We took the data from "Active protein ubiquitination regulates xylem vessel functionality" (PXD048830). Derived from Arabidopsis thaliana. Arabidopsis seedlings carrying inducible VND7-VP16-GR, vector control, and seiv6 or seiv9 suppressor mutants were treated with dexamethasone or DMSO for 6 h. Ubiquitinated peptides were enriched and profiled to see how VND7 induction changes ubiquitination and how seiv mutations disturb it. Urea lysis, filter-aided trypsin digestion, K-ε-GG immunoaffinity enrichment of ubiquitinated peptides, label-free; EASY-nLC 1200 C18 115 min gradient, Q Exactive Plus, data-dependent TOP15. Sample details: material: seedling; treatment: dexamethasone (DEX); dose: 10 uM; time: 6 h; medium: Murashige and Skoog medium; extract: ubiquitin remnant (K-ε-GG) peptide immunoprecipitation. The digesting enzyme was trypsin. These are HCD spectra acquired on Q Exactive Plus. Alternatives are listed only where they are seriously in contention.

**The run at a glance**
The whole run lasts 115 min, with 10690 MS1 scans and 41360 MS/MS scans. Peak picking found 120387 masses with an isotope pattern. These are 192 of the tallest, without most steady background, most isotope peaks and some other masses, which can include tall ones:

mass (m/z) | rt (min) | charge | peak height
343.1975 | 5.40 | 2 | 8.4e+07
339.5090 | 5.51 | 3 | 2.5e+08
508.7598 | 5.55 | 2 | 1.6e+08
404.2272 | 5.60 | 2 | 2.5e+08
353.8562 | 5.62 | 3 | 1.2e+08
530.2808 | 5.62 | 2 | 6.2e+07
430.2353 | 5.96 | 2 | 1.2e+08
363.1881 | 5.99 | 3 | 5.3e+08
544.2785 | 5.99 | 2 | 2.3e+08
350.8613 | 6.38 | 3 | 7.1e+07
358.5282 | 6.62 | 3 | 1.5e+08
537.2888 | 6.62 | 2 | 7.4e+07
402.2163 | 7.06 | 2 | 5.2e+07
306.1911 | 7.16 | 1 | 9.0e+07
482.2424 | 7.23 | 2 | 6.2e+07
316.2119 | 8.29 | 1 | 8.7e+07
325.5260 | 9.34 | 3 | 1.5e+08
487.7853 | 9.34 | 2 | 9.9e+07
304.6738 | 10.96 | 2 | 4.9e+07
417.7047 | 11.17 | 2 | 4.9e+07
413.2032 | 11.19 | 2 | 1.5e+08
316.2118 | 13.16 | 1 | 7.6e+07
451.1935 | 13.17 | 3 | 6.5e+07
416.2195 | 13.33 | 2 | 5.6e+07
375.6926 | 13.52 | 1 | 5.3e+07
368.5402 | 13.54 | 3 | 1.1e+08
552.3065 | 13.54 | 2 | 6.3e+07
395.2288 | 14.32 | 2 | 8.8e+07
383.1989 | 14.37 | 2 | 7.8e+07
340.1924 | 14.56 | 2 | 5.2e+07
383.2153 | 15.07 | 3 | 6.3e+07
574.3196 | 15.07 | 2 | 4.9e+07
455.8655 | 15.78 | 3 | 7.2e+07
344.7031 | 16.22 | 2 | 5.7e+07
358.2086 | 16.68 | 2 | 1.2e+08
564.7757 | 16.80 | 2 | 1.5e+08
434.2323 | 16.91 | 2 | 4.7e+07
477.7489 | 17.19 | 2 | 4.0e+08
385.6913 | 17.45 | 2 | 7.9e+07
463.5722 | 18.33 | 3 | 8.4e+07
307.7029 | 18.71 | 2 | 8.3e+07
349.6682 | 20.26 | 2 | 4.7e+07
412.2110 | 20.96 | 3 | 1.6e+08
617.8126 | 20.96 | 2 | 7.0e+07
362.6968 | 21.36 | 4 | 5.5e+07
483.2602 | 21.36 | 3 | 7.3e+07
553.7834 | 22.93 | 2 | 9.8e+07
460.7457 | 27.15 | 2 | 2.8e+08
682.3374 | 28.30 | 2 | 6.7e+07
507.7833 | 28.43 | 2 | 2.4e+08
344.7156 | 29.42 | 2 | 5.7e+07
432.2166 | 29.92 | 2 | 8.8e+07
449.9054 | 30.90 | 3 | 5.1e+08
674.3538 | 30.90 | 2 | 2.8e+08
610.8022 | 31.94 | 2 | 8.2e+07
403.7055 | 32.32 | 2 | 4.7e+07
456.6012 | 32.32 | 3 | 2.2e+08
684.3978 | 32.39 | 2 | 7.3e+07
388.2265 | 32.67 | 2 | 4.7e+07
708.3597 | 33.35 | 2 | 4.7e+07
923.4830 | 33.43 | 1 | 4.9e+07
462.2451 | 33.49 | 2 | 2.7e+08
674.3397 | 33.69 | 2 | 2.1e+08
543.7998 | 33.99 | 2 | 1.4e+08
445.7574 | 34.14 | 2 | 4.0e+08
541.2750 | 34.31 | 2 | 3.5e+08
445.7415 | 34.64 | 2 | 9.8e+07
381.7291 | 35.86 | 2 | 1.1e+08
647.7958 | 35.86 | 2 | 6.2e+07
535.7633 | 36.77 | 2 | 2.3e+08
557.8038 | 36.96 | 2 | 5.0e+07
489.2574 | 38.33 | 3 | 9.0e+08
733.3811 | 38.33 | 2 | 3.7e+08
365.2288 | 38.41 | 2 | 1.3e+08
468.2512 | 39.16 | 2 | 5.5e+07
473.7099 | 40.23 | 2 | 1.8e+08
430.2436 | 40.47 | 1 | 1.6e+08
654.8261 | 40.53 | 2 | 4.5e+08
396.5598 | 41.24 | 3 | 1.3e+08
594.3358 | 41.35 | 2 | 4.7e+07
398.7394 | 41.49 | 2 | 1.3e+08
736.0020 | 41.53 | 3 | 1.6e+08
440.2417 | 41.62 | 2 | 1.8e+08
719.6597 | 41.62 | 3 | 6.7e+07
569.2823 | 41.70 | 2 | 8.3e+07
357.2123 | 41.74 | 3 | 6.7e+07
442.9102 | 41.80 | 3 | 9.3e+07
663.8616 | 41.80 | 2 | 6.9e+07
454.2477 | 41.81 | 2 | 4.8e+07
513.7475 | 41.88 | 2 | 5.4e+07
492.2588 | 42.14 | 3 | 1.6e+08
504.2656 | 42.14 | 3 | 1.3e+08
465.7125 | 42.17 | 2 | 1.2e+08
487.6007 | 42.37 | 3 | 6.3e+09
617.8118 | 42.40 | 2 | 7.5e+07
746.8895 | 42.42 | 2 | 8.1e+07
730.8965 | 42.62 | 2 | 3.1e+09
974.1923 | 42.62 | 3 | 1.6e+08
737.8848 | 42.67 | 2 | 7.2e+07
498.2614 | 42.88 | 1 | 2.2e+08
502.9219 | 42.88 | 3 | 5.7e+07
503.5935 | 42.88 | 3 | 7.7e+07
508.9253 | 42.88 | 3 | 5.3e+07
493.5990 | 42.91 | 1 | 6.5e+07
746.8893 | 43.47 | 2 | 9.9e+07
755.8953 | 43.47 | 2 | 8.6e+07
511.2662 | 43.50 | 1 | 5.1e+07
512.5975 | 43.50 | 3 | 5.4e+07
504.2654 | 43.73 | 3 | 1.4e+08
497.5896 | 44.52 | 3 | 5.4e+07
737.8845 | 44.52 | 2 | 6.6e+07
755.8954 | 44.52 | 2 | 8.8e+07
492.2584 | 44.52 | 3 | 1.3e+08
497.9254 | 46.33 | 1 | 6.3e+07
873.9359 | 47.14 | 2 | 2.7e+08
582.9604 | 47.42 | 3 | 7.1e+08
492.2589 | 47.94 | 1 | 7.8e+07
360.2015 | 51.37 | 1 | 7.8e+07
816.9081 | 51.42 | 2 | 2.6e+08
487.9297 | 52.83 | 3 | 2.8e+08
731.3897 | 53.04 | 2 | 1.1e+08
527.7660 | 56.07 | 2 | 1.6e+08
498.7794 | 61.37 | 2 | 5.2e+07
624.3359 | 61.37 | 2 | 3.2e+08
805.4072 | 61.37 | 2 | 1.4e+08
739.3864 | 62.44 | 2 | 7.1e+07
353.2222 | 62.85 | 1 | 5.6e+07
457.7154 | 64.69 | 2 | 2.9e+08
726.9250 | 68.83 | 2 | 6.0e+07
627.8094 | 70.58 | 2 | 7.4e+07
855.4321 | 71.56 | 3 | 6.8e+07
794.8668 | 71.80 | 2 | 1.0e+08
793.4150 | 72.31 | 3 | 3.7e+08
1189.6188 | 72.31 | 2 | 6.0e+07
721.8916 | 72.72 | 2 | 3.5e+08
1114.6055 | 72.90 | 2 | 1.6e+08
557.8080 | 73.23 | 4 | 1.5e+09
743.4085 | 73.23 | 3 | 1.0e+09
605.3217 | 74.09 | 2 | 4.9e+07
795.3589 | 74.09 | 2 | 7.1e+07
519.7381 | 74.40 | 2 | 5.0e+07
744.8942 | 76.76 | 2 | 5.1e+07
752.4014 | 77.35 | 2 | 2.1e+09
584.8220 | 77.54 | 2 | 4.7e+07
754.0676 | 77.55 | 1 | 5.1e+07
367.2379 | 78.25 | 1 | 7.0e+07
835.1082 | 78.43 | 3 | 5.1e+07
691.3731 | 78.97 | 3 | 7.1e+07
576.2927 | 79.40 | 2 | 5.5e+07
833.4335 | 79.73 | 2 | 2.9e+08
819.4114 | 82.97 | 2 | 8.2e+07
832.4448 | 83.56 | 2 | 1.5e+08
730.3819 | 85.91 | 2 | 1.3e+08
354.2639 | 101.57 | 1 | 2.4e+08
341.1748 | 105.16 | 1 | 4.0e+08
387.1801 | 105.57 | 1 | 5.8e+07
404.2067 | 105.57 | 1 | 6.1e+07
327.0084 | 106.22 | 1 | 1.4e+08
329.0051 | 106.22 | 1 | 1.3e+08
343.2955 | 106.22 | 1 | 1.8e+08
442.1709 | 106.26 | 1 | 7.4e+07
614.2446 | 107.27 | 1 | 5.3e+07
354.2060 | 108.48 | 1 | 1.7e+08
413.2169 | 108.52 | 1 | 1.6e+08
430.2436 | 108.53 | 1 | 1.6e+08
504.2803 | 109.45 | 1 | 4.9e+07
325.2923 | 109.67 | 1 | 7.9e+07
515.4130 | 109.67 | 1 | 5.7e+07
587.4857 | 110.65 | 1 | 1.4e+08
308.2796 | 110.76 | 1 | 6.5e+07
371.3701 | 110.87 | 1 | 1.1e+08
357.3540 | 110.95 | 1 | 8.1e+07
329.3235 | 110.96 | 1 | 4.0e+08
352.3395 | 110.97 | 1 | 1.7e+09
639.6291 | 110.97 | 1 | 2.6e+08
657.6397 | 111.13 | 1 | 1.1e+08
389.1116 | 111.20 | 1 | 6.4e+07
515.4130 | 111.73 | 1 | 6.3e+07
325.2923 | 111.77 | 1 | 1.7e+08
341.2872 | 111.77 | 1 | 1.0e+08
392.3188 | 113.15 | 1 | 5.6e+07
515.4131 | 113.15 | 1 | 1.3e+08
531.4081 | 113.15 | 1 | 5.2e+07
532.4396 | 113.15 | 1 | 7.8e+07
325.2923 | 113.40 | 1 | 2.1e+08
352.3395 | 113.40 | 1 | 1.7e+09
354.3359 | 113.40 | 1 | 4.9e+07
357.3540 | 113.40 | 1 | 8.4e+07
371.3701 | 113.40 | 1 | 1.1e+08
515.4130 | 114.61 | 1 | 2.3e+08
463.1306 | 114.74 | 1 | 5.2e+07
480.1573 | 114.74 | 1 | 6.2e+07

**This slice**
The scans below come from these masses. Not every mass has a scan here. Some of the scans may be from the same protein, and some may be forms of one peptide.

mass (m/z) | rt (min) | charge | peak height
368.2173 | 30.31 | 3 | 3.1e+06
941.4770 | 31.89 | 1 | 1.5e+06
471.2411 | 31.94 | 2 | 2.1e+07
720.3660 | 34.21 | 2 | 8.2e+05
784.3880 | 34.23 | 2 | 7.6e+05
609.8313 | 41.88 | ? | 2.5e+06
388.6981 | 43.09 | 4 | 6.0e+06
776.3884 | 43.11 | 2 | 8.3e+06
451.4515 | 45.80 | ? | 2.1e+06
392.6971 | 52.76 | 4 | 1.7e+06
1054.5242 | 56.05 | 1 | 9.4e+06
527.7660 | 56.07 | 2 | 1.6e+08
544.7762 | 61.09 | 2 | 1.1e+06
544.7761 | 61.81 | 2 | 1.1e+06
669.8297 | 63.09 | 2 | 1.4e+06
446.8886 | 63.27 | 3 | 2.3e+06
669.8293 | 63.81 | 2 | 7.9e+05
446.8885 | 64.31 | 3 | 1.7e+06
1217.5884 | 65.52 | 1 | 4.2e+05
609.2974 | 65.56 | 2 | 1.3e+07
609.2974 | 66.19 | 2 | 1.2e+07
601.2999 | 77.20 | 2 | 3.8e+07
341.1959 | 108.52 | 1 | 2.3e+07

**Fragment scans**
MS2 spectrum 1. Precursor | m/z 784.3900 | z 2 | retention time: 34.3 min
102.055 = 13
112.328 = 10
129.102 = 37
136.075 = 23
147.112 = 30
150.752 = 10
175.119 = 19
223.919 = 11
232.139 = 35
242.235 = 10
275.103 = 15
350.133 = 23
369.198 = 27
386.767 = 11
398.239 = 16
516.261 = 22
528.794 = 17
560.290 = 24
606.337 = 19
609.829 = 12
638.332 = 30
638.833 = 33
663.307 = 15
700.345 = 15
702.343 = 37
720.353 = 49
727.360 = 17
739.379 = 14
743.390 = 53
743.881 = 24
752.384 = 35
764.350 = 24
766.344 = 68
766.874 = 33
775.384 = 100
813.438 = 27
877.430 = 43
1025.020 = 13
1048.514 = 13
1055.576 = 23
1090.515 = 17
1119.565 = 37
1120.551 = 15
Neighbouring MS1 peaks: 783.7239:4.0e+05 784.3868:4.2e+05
Identified fragments: 175.119 is y1 | 232.139 is y2 | 369.198 is y3 | 516.261 is y4 | 663.307 is y5 | 764.350 is y6 | 877.430 is y7 | 1119.565 is y8 | 560.290 is y8 2+ | 609.829 is y9 2+ | 638.332 is y10 2+ | 350.133 is b3 | 700.345 is y6-CH4SO | 813.438 is y7-CH4SO | 1055.576 is y8-CH4SO | 606.337 is y10-CH4SO 2+ | 275.103 is b2-H2O | 102.055 is a1 | 752.384 is parent-CH4SO 2+ | 775.384 is parent-H2O 2+ | 136.075 is Y immonium | 638.833 is y10 2+ M+1
Interpretation: EYGVK(+114.04)LTM(+15.99)FHGR
Confidence: 99%
Protein: Phosphoenolpyruvate carboxylase 2 (PPC2, Q5GM68) (or a close relative)

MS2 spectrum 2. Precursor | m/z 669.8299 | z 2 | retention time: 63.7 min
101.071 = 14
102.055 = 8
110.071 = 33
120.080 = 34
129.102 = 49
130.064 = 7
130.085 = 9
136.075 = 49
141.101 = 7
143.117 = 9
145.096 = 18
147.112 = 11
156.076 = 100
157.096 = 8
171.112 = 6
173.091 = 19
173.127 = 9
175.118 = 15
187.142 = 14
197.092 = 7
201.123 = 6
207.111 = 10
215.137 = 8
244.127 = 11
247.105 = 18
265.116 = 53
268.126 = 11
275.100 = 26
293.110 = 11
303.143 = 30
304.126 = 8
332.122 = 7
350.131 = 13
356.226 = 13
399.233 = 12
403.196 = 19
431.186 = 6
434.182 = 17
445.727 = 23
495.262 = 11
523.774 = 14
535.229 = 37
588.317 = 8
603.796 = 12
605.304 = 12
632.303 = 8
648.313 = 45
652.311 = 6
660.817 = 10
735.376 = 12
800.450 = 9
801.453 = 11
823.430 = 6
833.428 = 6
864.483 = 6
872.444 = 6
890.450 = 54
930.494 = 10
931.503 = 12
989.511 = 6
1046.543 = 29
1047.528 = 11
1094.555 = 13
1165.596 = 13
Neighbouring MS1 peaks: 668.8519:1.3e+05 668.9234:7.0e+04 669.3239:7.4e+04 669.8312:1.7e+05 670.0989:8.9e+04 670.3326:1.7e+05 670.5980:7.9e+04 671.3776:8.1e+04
Relative to scan 1, the neutral mass is about 229.12 Da lighter. Recurring here: scan 1's b3. Moved by the same mass, divided by the ion's charge: that scan's y5 to 434.182 (y3 here), y6 to 535.229 (y4 here), y7 to 648.313 (y5 here), y8 to 890.450 (y6 here), y8 2+ to 445.727 (y6 2+ here).
Identified fragments: 156.076 is y1 | 303.143 is y2 | 434.182 is y3 | 535.229 is y4 | 648.313 is y5 | 890.450 is y6 | 445.727 is y6 2+ | 989.511 is y7 | 495.262 is y7 2+ | 1046.543 is y8 | 523.774 is y8 2+ | 605.304 is y9 2+ | 293.110 is b2 | 350.131 is b3 | 872.444 is y6-H2O | 275.100 is b2-H2O | 332.122 is b3-H2O | 431.186 is b4-H2O | 102.055 is a1 | 265.116 is a2 | 660.817 is parent-H2O 2+ | 129.102 is internal GV-CO | 157.096 is internal GV | 187.142 is internal LT-CO | 215.137 is internal LT | 356.226 is internal K(+114.04)L | 399.233 is internal GVK(+114.04) | 588.317 is internal K(+114.04)LTM | 110.071 is H immonium | 120.080 is F immonium | 136.075 is Y immonium
Interpretation: EYGVK(+114.04)LTMFH
Confidence: 99%
Protein: Phosphoenolpyruvate carboxylase 2 (PPC2, Q5GM68) (or a close relative)

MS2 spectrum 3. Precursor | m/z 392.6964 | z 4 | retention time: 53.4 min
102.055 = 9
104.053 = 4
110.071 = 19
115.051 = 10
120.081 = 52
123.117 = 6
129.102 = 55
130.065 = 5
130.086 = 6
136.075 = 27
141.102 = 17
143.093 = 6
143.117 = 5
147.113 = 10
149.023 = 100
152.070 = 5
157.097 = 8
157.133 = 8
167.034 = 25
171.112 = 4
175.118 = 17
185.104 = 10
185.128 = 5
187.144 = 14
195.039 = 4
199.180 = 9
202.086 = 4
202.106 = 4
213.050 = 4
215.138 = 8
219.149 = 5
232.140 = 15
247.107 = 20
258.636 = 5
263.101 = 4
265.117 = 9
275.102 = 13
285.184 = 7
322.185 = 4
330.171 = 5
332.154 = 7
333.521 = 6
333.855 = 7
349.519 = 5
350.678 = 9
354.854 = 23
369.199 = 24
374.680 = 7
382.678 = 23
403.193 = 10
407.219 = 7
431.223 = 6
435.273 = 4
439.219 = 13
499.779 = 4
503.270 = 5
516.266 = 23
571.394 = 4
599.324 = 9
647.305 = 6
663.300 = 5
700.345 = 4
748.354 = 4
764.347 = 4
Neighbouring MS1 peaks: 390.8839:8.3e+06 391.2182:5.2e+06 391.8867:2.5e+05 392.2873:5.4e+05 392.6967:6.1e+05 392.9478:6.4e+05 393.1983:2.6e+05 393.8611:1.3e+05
The same neutral mass as scan 1, at another charge, but 19 min later. The peaks in common include that scan's y1, y2, y3, y4, y5 and y6.
Identified fragments: 175.118 is y1 | 232.140 is y2 | 369.199 is y3 | 185.104 is y3 2+ | 516.266 is y4 | 258.636 is y4 2+ | 663.300 is y5 | 332.154 is y5 2+ | 764.347 is y6 | 382.678 is y6 2+ | 439.219 is y7 2+ | 700.345 is y6-CH4SO | 350.678 is y6-CH4SO 2+ | 407.219 is y7-CH4SO 2+ | 275.102 is b2-H2O | 102.055 is a1 | 265.117 is a2 | 104.053 is M immonium | 110.071 is H immonium | 120.081 is F immonium | 136.075 is Y immonium
Interpretation: EYGVK(+114.04)LTM(+15.99)FHGR
Confidence: 99%
Protein: Phosphoenolpyruvate carboxylase 2 (PPC2, Q5GM68) (or a close relative)

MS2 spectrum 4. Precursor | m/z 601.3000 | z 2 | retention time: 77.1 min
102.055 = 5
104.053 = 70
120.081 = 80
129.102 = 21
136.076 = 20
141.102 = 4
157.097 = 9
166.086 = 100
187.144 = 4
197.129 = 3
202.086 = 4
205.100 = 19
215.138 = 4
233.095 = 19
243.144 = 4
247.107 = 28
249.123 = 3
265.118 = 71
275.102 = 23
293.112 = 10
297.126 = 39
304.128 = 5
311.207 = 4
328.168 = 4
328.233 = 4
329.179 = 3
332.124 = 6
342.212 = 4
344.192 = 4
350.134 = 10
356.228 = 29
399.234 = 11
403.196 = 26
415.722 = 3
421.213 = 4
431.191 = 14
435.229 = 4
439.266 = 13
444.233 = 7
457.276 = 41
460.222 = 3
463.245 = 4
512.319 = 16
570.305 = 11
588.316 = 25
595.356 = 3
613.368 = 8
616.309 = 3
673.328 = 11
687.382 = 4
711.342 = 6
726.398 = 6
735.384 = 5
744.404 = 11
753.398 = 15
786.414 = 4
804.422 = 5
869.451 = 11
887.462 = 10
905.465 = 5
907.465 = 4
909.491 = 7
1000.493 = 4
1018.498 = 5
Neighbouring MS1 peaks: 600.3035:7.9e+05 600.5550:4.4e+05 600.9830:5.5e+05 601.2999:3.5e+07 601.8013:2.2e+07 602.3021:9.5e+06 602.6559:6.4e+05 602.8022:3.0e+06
Relative to scan 2, this peptide measures about 137.06 Da lighter. Recurring here: that scan's b2 and b3. Moved by the same mass: that scan's y2 to 166.086 (y1 here), y3 to 297.126 (y2 here), y6 to 753.398 (y5 here), y8 to 909.491 (y7 here).
Identified fragments: 166.086 is y1 | 297.126 is y2 | 753.398 is y5 | 909.491 is y7 | 293.112 is b2 | 350.134 is b3 | 804.422 is b6 | 905.465 is b7 | 735.384 is y5-H2O | 275.102 is b2-H2O | 332.124 is b3-H2O | 431.191 is b4-H2O | 673.328 is b5-H2O | 786.414 is b6-H2O | 887.462 is b7-H2O | 444.233 is b7-H2O 2+ | 1018.498 is b8-H2O | 102.055 is a1 | 265.118 is a2 | 129.102 is internal GV-CO | 157.097 is internal GV | 187.144 is internal LT-CO | 197.129 is internal LT-H2O | 205.100 is internal TM-CO | 215.138 is internal LT | 233.095 is internal TM | 328.233 is internal K(+114.04)L-CO | 342.212 is internal VK(+114.04) | 356.228 is internal K(+114.04)L | 399.234 is internal GVK(+114.04) | 439.266 is internal K(+114.04)LT-H2O | 457.276 is internal K(+114.04)LT | 512.319 is internal GVK(+114.04)L | 588.316 is internal K(+114.04)LTM | 104.053 is M immonium | 120.081 is F immonium | 136.076 is Y immonium
Interpretation: EYGVK(+114.04)LTMF
Confidence: 99%
Protein: Phosphoenolpyruvate carboxylase 2 (PPC2, Q5GM68) (or a close relative)

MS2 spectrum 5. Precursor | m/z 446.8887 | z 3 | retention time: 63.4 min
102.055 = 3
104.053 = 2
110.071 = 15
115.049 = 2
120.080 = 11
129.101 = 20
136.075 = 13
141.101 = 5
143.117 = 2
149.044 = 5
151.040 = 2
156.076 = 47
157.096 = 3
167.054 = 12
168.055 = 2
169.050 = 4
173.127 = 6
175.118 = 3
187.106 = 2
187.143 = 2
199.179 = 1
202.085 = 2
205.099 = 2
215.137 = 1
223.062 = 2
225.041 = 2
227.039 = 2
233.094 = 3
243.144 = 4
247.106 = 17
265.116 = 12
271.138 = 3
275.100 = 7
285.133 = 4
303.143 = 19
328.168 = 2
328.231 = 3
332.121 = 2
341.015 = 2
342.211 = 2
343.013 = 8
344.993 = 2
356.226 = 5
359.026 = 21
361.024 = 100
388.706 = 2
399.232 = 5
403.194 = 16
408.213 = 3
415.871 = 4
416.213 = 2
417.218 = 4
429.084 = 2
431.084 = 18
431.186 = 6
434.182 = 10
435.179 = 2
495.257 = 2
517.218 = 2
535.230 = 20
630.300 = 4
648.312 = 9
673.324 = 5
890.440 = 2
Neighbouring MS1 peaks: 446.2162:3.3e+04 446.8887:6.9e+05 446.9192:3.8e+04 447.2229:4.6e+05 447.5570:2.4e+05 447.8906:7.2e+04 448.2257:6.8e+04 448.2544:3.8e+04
The same neutral mass as scan 2, at another charge and at about the same time. Recurring here: that scan's y1, y2, y3, y4, y5, y6 and y7 2+.
Identified fragments: 156.076 is y1 | 303.143 is y2 | 434.182 is y3 | 535.230 is y4 | 648.312 is y5 | 890.440 is y6 | 495.257 is y7 2+ | 285.133 is y2-H2O | 517.218 is y4-H2O | 630.300 is y5-H2O | 275.100 is b2-H2O | 332.121 is b3-H2O | 431.186 is b4-H2O | 673.324 is b5-H2O | 102.055 is a1 | 265.116 is a2 | 399.232 is internal GVK(+114.04) | 104.053 is M immonium | 110.071 is H immonium | 120.080 is F immonium | 136.075 is Y immonium
Interpretation: EYGVK(+114.04)LTMFH
Confidence: 99%
Protein: Phosphoenolpyruvate carboxylase 2 (PPC2, Q5GM68) (or a close relative)

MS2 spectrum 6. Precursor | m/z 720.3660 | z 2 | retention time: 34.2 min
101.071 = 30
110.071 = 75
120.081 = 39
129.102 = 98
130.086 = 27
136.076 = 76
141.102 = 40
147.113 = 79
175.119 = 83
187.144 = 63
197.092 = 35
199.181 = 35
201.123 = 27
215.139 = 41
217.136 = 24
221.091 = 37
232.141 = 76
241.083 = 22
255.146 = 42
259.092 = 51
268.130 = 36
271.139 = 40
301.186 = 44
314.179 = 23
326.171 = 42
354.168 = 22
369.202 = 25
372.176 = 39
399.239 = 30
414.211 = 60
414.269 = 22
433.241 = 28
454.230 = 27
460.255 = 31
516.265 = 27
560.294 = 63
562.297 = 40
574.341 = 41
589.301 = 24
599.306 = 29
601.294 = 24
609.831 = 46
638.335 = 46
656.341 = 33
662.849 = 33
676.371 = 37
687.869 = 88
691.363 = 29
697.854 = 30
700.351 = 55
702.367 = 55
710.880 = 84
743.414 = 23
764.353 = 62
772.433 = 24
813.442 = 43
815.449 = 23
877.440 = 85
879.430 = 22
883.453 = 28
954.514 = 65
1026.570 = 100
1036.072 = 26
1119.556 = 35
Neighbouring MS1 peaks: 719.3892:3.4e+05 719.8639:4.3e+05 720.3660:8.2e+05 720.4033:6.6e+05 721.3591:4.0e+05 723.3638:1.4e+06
Identified fragments: 175.119 is y1 | 232.141 is y2 | 369.202 is y3 | 516.265 is y4 | 764.353 is y6 | 877.440 is y7 | 1119.556 is y8 | 560.294 is y8 2+ | 609.831 is y9 2+ | 638.335 is y10 2+ | 221.091 is b2 | 562.297 is b4 | 599.306 is y5-CH4SO | 700.351 is y6-CH4SO | 813.442 is y7-CH4SO | 687.869 is parent-CH4SO 2+ | 399.239 is internal GVK(+114.04) | 110.071 is H immonium | 120.081 is F immonium | 136.076 is Y immonium
Interpretation: YGVK(+114.04)LTM(+15.99)FHGR picked at isotope +1
Confidence: 99%
Protein: Phosphoenolpyruvate carboxylase 2 (PPC2, Q5GM68) (or a close relative)

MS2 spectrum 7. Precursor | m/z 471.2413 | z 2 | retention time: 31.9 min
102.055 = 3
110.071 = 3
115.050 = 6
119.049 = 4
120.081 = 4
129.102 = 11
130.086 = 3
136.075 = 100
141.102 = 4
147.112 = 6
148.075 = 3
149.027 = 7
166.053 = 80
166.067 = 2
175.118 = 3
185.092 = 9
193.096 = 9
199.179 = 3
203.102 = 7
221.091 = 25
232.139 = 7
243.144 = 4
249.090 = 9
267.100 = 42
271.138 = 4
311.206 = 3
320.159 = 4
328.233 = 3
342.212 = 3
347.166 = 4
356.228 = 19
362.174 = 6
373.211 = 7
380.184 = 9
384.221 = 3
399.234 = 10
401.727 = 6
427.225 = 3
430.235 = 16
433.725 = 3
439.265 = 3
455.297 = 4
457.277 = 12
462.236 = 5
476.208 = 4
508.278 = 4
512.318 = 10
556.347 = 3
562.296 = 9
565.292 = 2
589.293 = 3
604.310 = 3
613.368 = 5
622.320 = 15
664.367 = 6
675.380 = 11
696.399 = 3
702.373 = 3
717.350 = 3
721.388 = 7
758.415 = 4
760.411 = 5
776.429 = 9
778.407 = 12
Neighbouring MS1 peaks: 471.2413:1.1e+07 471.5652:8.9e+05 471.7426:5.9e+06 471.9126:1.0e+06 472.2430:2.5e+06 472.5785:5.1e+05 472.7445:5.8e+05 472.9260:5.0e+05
Identified fragments: 166.053 is y1 | 267.100 is y2 | 380.184 is y3 | 622.320 is y4 | 721.388 is y5 | 778.407 is y6 | 221.091 is b2 | 320.159 is b3 | 562.296 is b4 | 675.380 is b5 | 776.429 is b6 | 102.055 is y1-CH4SO | 203.102 is y2-CH4SO | 249.090 is y2-H2O | 362.174 is y3-H2O | 604.310 is y4-H2O | 758.415 is b6-H2O | 193.096 is a2 | 462.236 is parent-H2O 2+ | 328.233 is internal K(+114.04)L-CO | 342.212 is internal VK(+114.04) | 356.228 is internal K(+114.04)L | 399.234 is internal GVK(+114.04) | 439.265 is internal K(+114.04)LT-H2O | 455.297 is internal VK(+114.04)L | 457.277 is internal K(+114.04)LT | 512.318 is internal GVK(+114.04)L | 556.347 is internal VK(+114.04)LT | 136.075 is Y immonium
Interpretation: YGVK(+114.04)LTM(+15.99)
Confidence: 99%
Protein: Phosphoenolpyruvate carboxylase 2 (PPC2, Q5GM68) (or a close relative)

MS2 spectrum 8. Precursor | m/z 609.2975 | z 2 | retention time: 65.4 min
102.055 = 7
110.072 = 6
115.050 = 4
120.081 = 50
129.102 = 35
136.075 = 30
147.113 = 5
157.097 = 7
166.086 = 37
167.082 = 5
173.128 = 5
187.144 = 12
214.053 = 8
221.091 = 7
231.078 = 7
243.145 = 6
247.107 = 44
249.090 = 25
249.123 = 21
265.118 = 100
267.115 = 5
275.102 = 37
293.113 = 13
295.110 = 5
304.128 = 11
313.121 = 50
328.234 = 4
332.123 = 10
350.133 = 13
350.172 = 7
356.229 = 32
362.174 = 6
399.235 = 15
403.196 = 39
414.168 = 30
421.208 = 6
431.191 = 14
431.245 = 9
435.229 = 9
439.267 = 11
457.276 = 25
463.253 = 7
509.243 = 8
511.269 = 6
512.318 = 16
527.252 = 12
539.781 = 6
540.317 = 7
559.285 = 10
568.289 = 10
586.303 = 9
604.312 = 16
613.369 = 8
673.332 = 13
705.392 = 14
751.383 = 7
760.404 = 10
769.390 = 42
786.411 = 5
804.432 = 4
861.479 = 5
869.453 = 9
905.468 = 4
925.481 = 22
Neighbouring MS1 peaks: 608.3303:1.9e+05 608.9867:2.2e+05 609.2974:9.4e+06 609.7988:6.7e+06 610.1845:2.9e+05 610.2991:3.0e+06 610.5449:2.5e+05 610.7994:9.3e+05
Relative to scan 4, this peptide measures about 16.00 Da heavier. Recurring here: scan 4's b2, b3, b7 and y1. Shifted by that mass: that scan's y2 to 313.121, y5 to 769.390, y7 to 925.481.
Identified fragments: 166.086 is y1 | 313.121 is y2 | 414.168 is y3 | 527.252 is y4 | 769.390 is y5 | 925.481 is y7 | 293.113 is b2 | 350.133 is b3 | 905.468 is b7 | 249.123 is y2-CH4SO | 295.110 is y2-H2O | 350.172 is y3-CH4SO | 463.253 is y4-CH4SO | 509.243 is y4-H2O | 705.392 is y5-CH4SO | 751.383 is y5-H2O | 861.479 is y7-CH4SO | 275.102 is b2-H2O | 332.123 is b3-H2O | 431.191 is b4-H2O | 673.332 is b5-H2O | 786.411 is b6-H2O | 102.055 is a1 | 265.118 is a2 | 129.102 is internal GV-CO | 157.097 is internal GV | 221.091 is internal YG | 231.078 is internal TM(+15.99)-H2O | 249.090 is internal TM(+15.99) | 328.234 is internal K(+114.04)L-CO | 356.229 is internal K(+114.04)L | 362.174 is internal LTM(+15.99) | 399.235 is internal GVK(+114.04) | 439.267 is internal K(+114.04)LT-H2O | 457.276 is internal K(+114.04)LT | 512.318 is internal GVK(+114.04)L | 604.312 is internal K(+114.04)LTM(+15.99) | 120.081 is F immonium | 136.075 is Y immonium
Interpretation: EYGVK(+114.04)LTM(+15.99)F
Confidence: 99%
Protein: Phosphoenolpyruvate carboxylase 2 (PPC2, Q5GM68) (or a close relative)

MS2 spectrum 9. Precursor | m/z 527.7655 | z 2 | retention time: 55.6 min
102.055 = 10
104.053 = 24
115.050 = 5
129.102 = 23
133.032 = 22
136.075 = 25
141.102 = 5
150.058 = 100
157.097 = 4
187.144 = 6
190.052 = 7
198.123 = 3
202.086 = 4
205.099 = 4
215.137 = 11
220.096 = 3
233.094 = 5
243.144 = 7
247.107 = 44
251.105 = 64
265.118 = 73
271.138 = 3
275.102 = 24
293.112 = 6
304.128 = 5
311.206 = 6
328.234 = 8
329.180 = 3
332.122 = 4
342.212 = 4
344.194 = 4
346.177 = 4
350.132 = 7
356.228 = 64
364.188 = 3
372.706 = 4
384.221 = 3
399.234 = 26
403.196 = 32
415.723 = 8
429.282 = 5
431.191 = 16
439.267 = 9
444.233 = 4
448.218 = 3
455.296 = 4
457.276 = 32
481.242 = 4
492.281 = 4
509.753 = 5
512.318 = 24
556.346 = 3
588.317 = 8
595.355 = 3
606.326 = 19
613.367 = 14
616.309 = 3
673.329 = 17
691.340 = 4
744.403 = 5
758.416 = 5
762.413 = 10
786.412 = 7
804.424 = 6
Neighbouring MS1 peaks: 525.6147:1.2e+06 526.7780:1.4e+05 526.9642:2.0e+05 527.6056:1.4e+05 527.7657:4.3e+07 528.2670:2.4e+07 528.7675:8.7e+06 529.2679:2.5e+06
Against scan 4, this peptide measures about 147.07 Da lighter. Recurring here: scan 4's b2, b3 and b6. Moved by the same mass: that scan's y2 to 150.058 (y1 here), y5 to 606.326 (y4 here), y7 to 762.413 (y6 here).
Identified fragments: 150.058 is y1 | 251.105 is y2 | 364.188 is y3 | 606.326 is y4 | 762.413 is y6 | 293.112 is b2 | 350.132 is b3 | 691.340 is b5 | 346.177 is b5 2+ | 804.424 is b6 | 233.094 is y2-H2O | 588.317 is y4-H2O | 344.194 is y5-H2O 2+ | 744.403 is y6-H2O | 372.706 is y6-H2O 2+ | 275.102 is b2-H2O | 332.122 is b3-H2O | 431.191 is b4-H2O | 673.329 is b5-H2O | 786.412 is b6-H2O | 444.233 is b7-H2O 2+ | 102.055 is a1 | 265.118 is a2 | 129.102 is internal GV-CO | 157.097 is internal GV | 187.144 is internal LT-CO | 215.137 is internal LT | 328.234 is internal K(+114.04)L-CO | 342.212 is internal VK(+114.04) | 356.228 is internal K(+114.04)L | 399.234 is internal GVK(+114.04) | 439.267 is internal K(+114.04)LT-H2O | 455.296 is internal VK(+114.04)L | 457.276 is internal K(+114.04)LT | 512.318 is internal GVK(+114.04)L | 556.346 is internal VK(+114.04)LT | 104.053 is M immonium | 136.075 is Y immonium
Interpretation: EYGVK(+114.04)LTM
Confidence: 99%
Protein: Phosphoenolpyruvate carboxylase 2 (PPC2, Q5GM68) (or a close relative)

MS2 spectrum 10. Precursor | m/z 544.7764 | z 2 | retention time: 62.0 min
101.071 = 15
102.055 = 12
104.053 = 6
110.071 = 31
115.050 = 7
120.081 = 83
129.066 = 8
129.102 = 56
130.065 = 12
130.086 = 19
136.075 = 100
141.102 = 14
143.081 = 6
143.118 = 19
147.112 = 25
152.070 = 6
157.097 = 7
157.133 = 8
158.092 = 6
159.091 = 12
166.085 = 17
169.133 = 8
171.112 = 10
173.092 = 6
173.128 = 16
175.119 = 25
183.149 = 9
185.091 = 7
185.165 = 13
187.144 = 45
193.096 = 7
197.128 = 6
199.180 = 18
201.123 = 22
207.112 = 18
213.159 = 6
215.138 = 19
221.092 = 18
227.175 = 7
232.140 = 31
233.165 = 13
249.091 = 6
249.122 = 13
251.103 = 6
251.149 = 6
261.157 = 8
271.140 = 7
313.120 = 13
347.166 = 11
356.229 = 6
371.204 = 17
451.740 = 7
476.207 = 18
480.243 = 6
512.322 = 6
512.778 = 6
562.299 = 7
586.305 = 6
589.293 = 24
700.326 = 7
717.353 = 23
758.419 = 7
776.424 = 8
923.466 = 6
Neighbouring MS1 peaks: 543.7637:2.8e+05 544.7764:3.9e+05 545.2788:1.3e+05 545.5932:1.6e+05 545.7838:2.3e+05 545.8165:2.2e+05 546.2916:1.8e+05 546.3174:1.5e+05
Identified fragments: 166.085 is y1 | 313.120 is y2 | 221.092 is b2 | 562.299 is b4 | 776.424 is b6 | 923.466 is b7 | 249.122 is y2-CH4SO | 758.419 is b6-H2O | 193.096 is a2 | 512.778 is parent-CH4SO 2+ | 512.322 is internal GVK(+114.04)L | 104.053 is M immonium | 120.081 is F immonium | 136.075 is Y immonium
Interpretation: YGVK(+114.04)LTM(+15.99)F
Confidence: 45%
Protein: Phosphoenolpyruvate carboxylase 2 (PPC2, Q5GM68) (or a close relative), if the peptide is right

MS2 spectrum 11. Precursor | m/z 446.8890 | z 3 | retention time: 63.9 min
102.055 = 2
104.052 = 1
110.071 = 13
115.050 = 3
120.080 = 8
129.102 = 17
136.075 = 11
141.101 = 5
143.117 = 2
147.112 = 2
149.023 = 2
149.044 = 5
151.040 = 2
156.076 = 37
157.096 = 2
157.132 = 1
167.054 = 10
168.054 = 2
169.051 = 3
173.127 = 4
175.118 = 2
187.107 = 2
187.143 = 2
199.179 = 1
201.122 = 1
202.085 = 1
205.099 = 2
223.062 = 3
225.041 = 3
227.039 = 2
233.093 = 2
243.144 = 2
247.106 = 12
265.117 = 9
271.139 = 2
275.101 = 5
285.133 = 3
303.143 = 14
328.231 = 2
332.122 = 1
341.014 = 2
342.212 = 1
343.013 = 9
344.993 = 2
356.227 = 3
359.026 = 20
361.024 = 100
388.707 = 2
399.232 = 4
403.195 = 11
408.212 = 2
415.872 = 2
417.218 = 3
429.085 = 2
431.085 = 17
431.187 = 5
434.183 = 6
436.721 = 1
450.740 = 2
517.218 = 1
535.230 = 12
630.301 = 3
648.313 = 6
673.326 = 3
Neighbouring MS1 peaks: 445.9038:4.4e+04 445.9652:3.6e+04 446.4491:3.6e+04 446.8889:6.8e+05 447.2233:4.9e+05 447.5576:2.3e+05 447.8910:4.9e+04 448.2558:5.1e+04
The same neutral mass as scan 2, in a different charge state and at about the same time. Recurring here: scan 2's y1, y2, y3, y4 and y5.
Identified fragments: 156.076 is y1 | 303.143 is y2 | 434.183 is y3 | 535.230 is y4 | 648.313 is y5 | 285.133 is y2-H2O | 517.218 is y4-H2O | 630.301 is y5-H2O | 436.721 is y6-H2O 2+ | 275.101 is b2-H2O | 332.122 is b3-H2O | 431.187 is b4-H2O | 673.326 is b5-H2O | 102.055 is a1 | 265.117 is a2 | 399.232 is internal GVK(+114.04) | 104.052 is M immonium | 110.071 is H immonium | 120.080 is F immonium | 136.075 is Y immonium
Interpretation: EYGVK(+114.04)LTMFH
Confidence: 99%
Protein: Phosphoenolpyruvate carboxylase 2 (PPC2, Q5GM68) (or a close relative)

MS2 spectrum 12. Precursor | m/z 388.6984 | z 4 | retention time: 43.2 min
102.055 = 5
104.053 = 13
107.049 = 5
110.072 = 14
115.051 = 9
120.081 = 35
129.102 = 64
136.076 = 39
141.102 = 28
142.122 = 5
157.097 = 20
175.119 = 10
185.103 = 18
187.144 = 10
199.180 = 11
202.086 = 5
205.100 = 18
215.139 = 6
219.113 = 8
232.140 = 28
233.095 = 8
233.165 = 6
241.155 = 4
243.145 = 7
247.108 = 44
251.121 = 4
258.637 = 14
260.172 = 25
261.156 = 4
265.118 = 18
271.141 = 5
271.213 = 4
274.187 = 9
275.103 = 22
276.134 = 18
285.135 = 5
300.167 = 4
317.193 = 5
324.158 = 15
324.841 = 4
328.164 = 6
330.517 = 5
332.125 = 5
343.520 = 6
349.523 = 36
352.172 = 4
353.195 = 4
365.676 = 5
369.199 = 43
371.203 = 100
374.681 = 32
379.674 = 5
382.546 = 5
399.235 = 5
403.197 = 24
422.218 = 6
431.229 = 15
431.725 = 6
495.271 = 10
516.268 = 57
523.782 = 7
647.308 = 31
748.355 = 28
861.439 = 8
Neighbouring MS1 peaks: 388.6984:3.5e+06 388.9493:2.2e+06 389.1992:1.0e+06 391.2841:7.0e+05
Against scan 3, this peptide measures about 15.99 Da lighter. Shared peaks include that scan's y1, y2, y3, y3 2+, y4 and y4 2+. Moved by the same mass, divided by the ion's charge: that scan's y5 to 647.308, y5 2+ to 324.158, y6 to 748.355, y6 2+ to 374.681.
Identified fragments: 175.119 is y1 | 232.140 is y2 | 369.199 is y3 | 185.103 is y3 2+ | 516.268 is y4 | 258.637 is y4 2+ | 647.308 is y5 | 324.158 is y5 2+ | 748.355 is y6 | 374.681 is y6 2+ | 861.439 is y7 | 352.172 is y3-NH3 | 365.676 is y6-H2O 2+ | 422.218 is y7-H2O 2+ | 275.103 is b2-H2O | 332.125 is b3-H2O | 102.055 is a1 | 265.118 is a2 | 129.102 is internal GV-CO | 157.097 is internal GV | 187.144 is internal LT-CO | 205.100 is internal TM-CO | 215.139 is internal LT | 233.095 is internal TM | 285.135 is internal FH | 399.235 is internal GVK(+114.04) | 104.053 is M immonium | 110.072 is H immonium | 120.081 is F immonium | 136.076 is Y immonium
Interpretation: EYGVK(+114.04)LTMFHGR
Confidence: 99%
Protein: Phosphoenolpyruvate carboxylase 2 (PPC2, Q5GM68) (or a close relative)

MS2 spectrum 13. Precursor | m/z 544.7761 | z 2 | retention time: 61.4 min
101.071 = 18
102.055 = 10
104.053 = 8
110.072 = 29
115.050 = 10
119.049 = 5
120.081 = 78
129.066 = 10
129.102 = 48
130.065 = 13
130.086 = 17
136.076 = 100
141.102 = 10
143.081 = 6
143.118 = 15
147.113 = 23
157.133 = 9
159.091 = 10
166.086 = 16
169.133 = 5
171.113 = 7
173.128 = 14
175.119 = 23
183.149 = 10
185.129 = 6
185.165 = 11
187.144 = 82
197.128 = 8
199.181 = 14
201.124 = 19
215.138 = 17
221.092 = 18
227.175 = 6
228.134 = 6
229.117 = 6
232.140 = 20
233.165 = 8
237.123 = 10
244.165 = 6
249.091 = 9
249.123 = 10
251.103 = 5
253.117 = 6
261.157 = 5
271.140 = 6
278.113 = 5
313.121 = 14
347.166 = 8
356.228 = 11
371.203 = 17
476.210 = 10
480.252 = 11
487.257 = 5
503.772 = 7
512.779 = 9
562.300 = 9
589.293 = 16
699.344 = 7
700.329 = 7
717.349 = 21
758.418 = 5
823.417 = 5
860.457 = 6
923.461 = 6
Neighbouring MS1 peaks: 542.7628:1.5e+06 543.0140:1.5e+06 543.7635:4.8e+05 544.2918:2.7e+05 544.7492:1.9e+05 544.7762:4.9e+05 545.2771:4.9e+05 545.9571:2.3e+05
Compared with scan 8, this peptide measures about 129.04 Da lighter. Recurring here: scan 8's y1 and y2. Shifted by that mass: that scan's b3 to 221.092 (b2 here).
Identified fragments: 166.086 is y1 | 313.121 is y2 | 221.092 is b2 | 562.300 is b4 | 923.461 is b7 | 249.123 is y2-CH4SO | 758.418 is b6-H2O | 512.779 is parent-CH4SO 2+ | 104.053 is M immonium | 120.081 is F immonium | 136.076 is Y immonium
Interpretation: YGVK(+114.04)LTM(+15.99)F
Confidence: 55%
Protein: Phosphoenolpyruvate carboxylase 2 (PPC2, Q5GM68) (or a close relative), if the peptide is right

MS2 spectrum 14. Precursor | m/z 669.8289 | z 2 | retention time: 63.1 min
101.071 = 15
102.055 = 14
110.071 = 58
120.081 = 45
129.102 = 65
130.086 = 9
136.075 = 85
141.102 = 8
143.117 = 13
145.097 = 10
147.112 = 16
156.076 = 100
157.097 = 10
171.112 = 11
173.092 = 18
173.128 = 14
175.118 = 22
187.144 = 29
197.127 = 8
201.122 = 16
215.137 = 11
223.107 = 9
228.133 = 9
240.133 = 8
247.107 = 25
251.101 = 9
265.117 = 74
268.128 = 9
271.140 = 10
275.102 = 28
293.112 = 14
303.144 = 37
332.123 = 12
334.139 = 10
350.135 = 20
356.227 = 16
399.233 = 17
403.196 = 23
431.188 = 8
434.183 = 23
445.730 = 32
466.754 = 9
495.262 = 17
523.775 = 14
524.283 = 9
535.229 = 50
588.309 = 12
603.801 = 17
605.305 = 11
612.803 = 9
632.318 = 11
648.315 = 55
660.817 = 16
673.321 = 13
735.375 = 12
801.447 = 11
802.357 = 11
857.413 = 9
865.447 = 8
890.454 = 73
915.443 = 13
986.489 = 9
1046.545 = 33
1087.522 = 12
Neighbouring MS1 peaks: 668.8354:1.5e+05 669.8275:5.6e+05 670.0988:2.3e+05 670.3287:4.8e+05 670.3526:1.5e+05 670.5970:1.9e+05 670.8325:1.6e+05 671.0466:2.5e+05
Same neutral mass as scan 5, in a different charge state and at about the same time. Shared peaks include scan 5's y1, y2, y3, y4, y5, y6 and y7 2+.
Identified fragments: 156.076 is y1 | 303.144 is y2 | 434.183 is y3 | 535.229 is y4 | 648.315 is y5 | 890.454 is y6 | 445.730 is y6 2+ | 495.262 is y7 2+ | 1046.545 is y8 | 523.775 is y8 2+ | 605.305 is y9 2+ | 293.112 is b2 | 350.135 is b3 | 275.102 is b2-H2O | 332.123 is b3-H2O | 431.188 is b4-H2O | 102.055 is a1 | 265.117 is a2 | 660.817 is parent-H2O 2+ | 129.102 is internal GV-CO | 157.097 is internal GV | 187.144 is internal LT-CO | 197.127 is internal LT-H2O | 215.137 is internal LT | 356.227 is internal K(+114.04)L | 399.233 is internal GVK(+114.04) | 110.071 is H immonium | 120.081 is F immonium | 136.075 is Y immonium
Interpretation: EYGVK(+114.04)LTMFH
Confidence: 99%
Protein: Phosphoenolpyruvate carboxylase 2 (PPC2, Q5GM68) (or a close relative)

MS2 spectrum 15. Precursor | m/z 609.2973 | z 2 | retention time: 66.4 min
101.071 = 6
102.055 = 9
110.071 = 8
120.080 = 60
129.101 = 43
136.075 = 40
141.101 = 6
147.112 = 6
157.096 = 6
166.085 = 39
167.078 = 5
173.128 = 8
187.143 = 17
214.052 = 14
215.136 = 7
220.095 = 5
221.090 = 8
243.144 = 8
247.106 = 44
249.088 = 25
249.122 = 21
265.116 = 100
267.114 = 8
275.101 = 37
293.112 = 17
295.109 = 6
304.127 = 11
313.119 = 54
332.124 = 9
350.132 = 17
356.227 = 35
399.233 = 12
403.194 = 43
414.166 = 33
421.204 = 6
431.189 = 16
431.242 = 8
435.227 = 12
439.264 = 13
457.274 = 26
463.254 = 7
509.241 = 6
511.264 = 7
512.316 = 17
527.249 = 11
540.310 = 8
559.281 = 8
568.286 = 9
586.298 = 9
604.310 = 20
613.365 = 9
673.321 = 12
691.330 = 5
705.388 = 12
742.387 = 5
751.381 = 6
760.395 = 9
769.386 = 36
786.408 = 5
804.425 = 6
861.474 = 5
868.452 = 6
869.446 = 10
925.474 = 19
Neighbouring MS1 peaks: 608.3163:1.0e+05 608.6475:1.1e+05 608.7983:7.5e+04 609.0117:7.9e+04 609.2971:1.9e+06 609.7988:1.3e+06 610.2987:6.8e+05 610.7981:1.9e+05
The same precursor as scan 8. Shared peaks include that scan's b2, b3, y1, y2, y3, y4, y5 and y7.
Identified fragments: 166.085 is y1 | 313.119 is y2 | 414.166 is y3 | 527.249 is y4 | 769.386 is y5 | 868.452 is y6 | 925.474 is y7 | 293.112 is b2 | 350.132 is b3 | 691.330 is b5 | 804.425 is b6 | 249.122 is y2-CH4SO | 295.109 is y2-H2O | 463.254 is y4-CH4SO | 509.241 is y4-H2O | 705.388 is y5-CH4SO | 751.381 is y5-H2O | 861.474 is y7-CH4SO | 275.101 is b2-H2O | 332.124 is b3-H2O | 431.189 is b4-H2O | 673.321 is b5-H2O | 786.408 is b6-H2O | 102.055 is a1 | 265.116 is a2 | 129.101 is internal GV-CO | 157.096 is internal GV | 187.143 is internal LT-CO | 215.136 is internal LT | 221.090 is internal YG | 249.088 is internal TM(+15.99) | 356.227 is internal K(+114.04)L | 399.233 is internal GVK(+114.04) | 439.264 is internal K(+114.04)LT-H2O | 457.274 is internal K(+114.04)LT | 512.316 is internal GVK(+114.04)L | 604.310 is internal K(+114.04)LTM(+15.99) | 120.080 is F immonium | 136.075 is Y immonium
Interpretation: EYGVK(+114.04)LTM(+15.99)F
Confidence: 99%
Protein: Phosphoenolpyruvate carboxylase 2 (PPC2, Q5GM68) (or a close relative)

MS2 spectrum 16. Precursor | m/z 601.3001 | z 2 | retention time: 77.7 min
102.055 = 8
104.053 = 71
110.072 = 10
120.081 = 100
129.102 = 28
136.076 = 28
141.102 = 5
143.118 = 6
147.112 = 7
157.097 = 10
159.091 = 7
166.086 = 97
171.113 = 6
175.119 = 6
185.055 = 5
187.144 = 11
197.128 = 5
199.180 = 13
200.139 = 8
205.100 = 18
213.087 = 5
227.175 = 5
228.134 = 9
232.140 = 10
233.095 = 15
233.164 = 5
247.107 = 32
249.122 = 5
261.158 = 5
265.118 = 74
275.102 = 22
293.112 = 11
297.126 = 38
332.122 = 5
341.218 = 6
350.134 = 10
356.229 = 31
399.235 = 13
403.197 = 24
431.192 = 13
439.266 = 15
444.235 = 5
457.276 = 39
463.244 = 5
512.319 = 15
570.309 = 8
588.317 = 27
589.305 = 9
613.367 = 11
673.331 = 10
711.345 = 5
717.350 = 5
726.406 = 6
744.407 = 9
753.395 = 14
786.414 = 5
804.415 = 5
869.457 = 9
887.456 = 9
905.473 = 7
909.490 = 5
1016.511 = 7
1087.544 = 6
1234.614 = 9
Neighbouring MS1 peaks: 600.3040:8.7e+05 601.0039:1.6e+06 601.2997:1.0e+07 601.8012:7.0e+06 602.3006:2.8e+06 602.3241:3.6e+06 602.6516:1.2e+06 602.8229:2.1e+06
Same precursor as scan 4. Shared peaks include that scan's b2, b3, b7, y1, y2, y5 and y7.
Identified fragments: 166.086 is y1 | 297.126 is y2 | 753.395 is y5 | 909.490 is y7 | 293.112 is b2 | 350.134 is b3 | 905.473 is b7 | 275.102 is b2-H2O | 332.122 is b3-H2O | 431.192 is b4-H2O | 673.331 is b5-H2O | 786.414 is b6-H2O | 887.456 is b7-H2O | 444.235 is b7-H2O 2+ | 102.055 is a1 | 265.118 is a2 | 129.102 is internal GV-CO | 157.097 is internal GV | 205.100 is internal TM-CO | 233.095 is internal TM | 356.229 is internal K(+114.04)L | 399.235 is internal GVK(+114.04) | 439.266 is internal K(+114.04)LT-H2O | 457.276 is internal K(+114.04)LT | 512.319 is internal GVK(+114.04)L | 588.317 is internal K(+114.04)LTM | 104.053 is M immonium | 120.081 is F immonium | 136.076 is Y immonium
Interpretation: EYGVK(+114.04)LTMF
Confidence: 99%
Protein: Phosphoenolpyruvate carboxylase 2 (PPC2, Q5GM68) (or a close relative)

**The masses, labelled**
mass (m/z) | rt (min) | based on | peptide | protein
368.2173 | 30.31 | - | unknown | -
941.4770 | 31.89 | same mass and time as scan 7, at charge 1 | YGVK(+114.04)LTM(+15.99) | PPC2 (or a close relative)
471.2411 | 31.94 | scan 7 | YGVK(+114.04)LTM(+15.99) | PPC2 (or a close relative)
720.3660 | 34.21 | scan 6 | YGVK(+114.04)LTM(+15.99)FHGR picked at isotope +1 | PPC2 (or a close relative)
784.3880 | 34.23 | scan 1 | EYGVK(+114.04)LTM(+15.99)FHGR | PPC2 (or a close relative)
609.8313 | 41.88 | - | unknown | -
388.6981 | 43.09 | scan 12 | EYGVK(+114.04)LTMFHGR | PPC2 (or a close relative)
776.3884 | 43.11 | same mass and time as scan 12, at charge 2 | EYGVK(+114.04)LTMFHGR | PPC2 (or a close relative)
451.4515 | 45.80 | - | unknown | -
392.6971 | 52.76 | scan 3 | EYGVK(+114.04)LTM(+15.99)FHGR | PPC2 (or a close relative)
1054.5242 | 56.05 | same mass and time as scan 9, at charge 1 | EYGVK(+114.04)LTM | PPC2 (or a close relative)
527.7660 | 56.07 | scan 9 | EYGVK(+114.04)LTM | PPC2 (or a close relative)
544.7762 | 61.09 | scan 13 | YGVK(+114.04)LTM(+15.99)F (uncertain) | PPC2 (or a close relative), if the peptide is right
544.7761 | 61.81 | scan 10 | YGVK(+114.04)LTM(+15.99)F (only a guess) | PPC2 (or a close relative), if the peptide is right
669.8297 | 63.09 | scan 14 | EYGVK(+114.04)LTMFH | PPC2 (or a close relative)
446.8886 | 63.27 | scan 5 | EYGVK(+114.04)LTMFH | PPC2 (or a close relative)
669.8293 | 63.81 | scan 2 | EYGVK(+114.04)LTMFH | PPC2 (or a close relative)
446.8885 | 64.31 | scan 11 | EYGVK(+114.04)LTMFH | PPC2 (or a close relative)
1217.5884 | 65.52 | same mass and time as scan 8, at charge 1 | EYGVK(+114.04)LTM(+15.99)F | PPC2 (or a close relative)
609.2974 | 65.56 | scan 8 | EYGVK(+114.04)LTM(+15.99)F | PPC2 (or a close relative)
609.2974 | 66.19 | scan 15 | EYGVK(+114.04)LTM(+15.99)F | PPC2 (or a close relative)
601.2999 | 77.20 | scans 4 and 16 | EYGVK(+114.04)LTMF | PPC2 (or a close relative)
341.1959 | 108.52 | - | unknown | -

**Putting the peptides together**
- Scans 1, 2, 3, 4, 5, 6, 7, 8, 9, 11, 12, 14, 15 and 16: 6 peptides of Phosphoenolpyruvate carboxylase 2 (PPC2, Q5GM68). These scans cover residues 623-634 of its 963 residues. Each could also come from a close relative. Scans 10 and 13 may belong here too.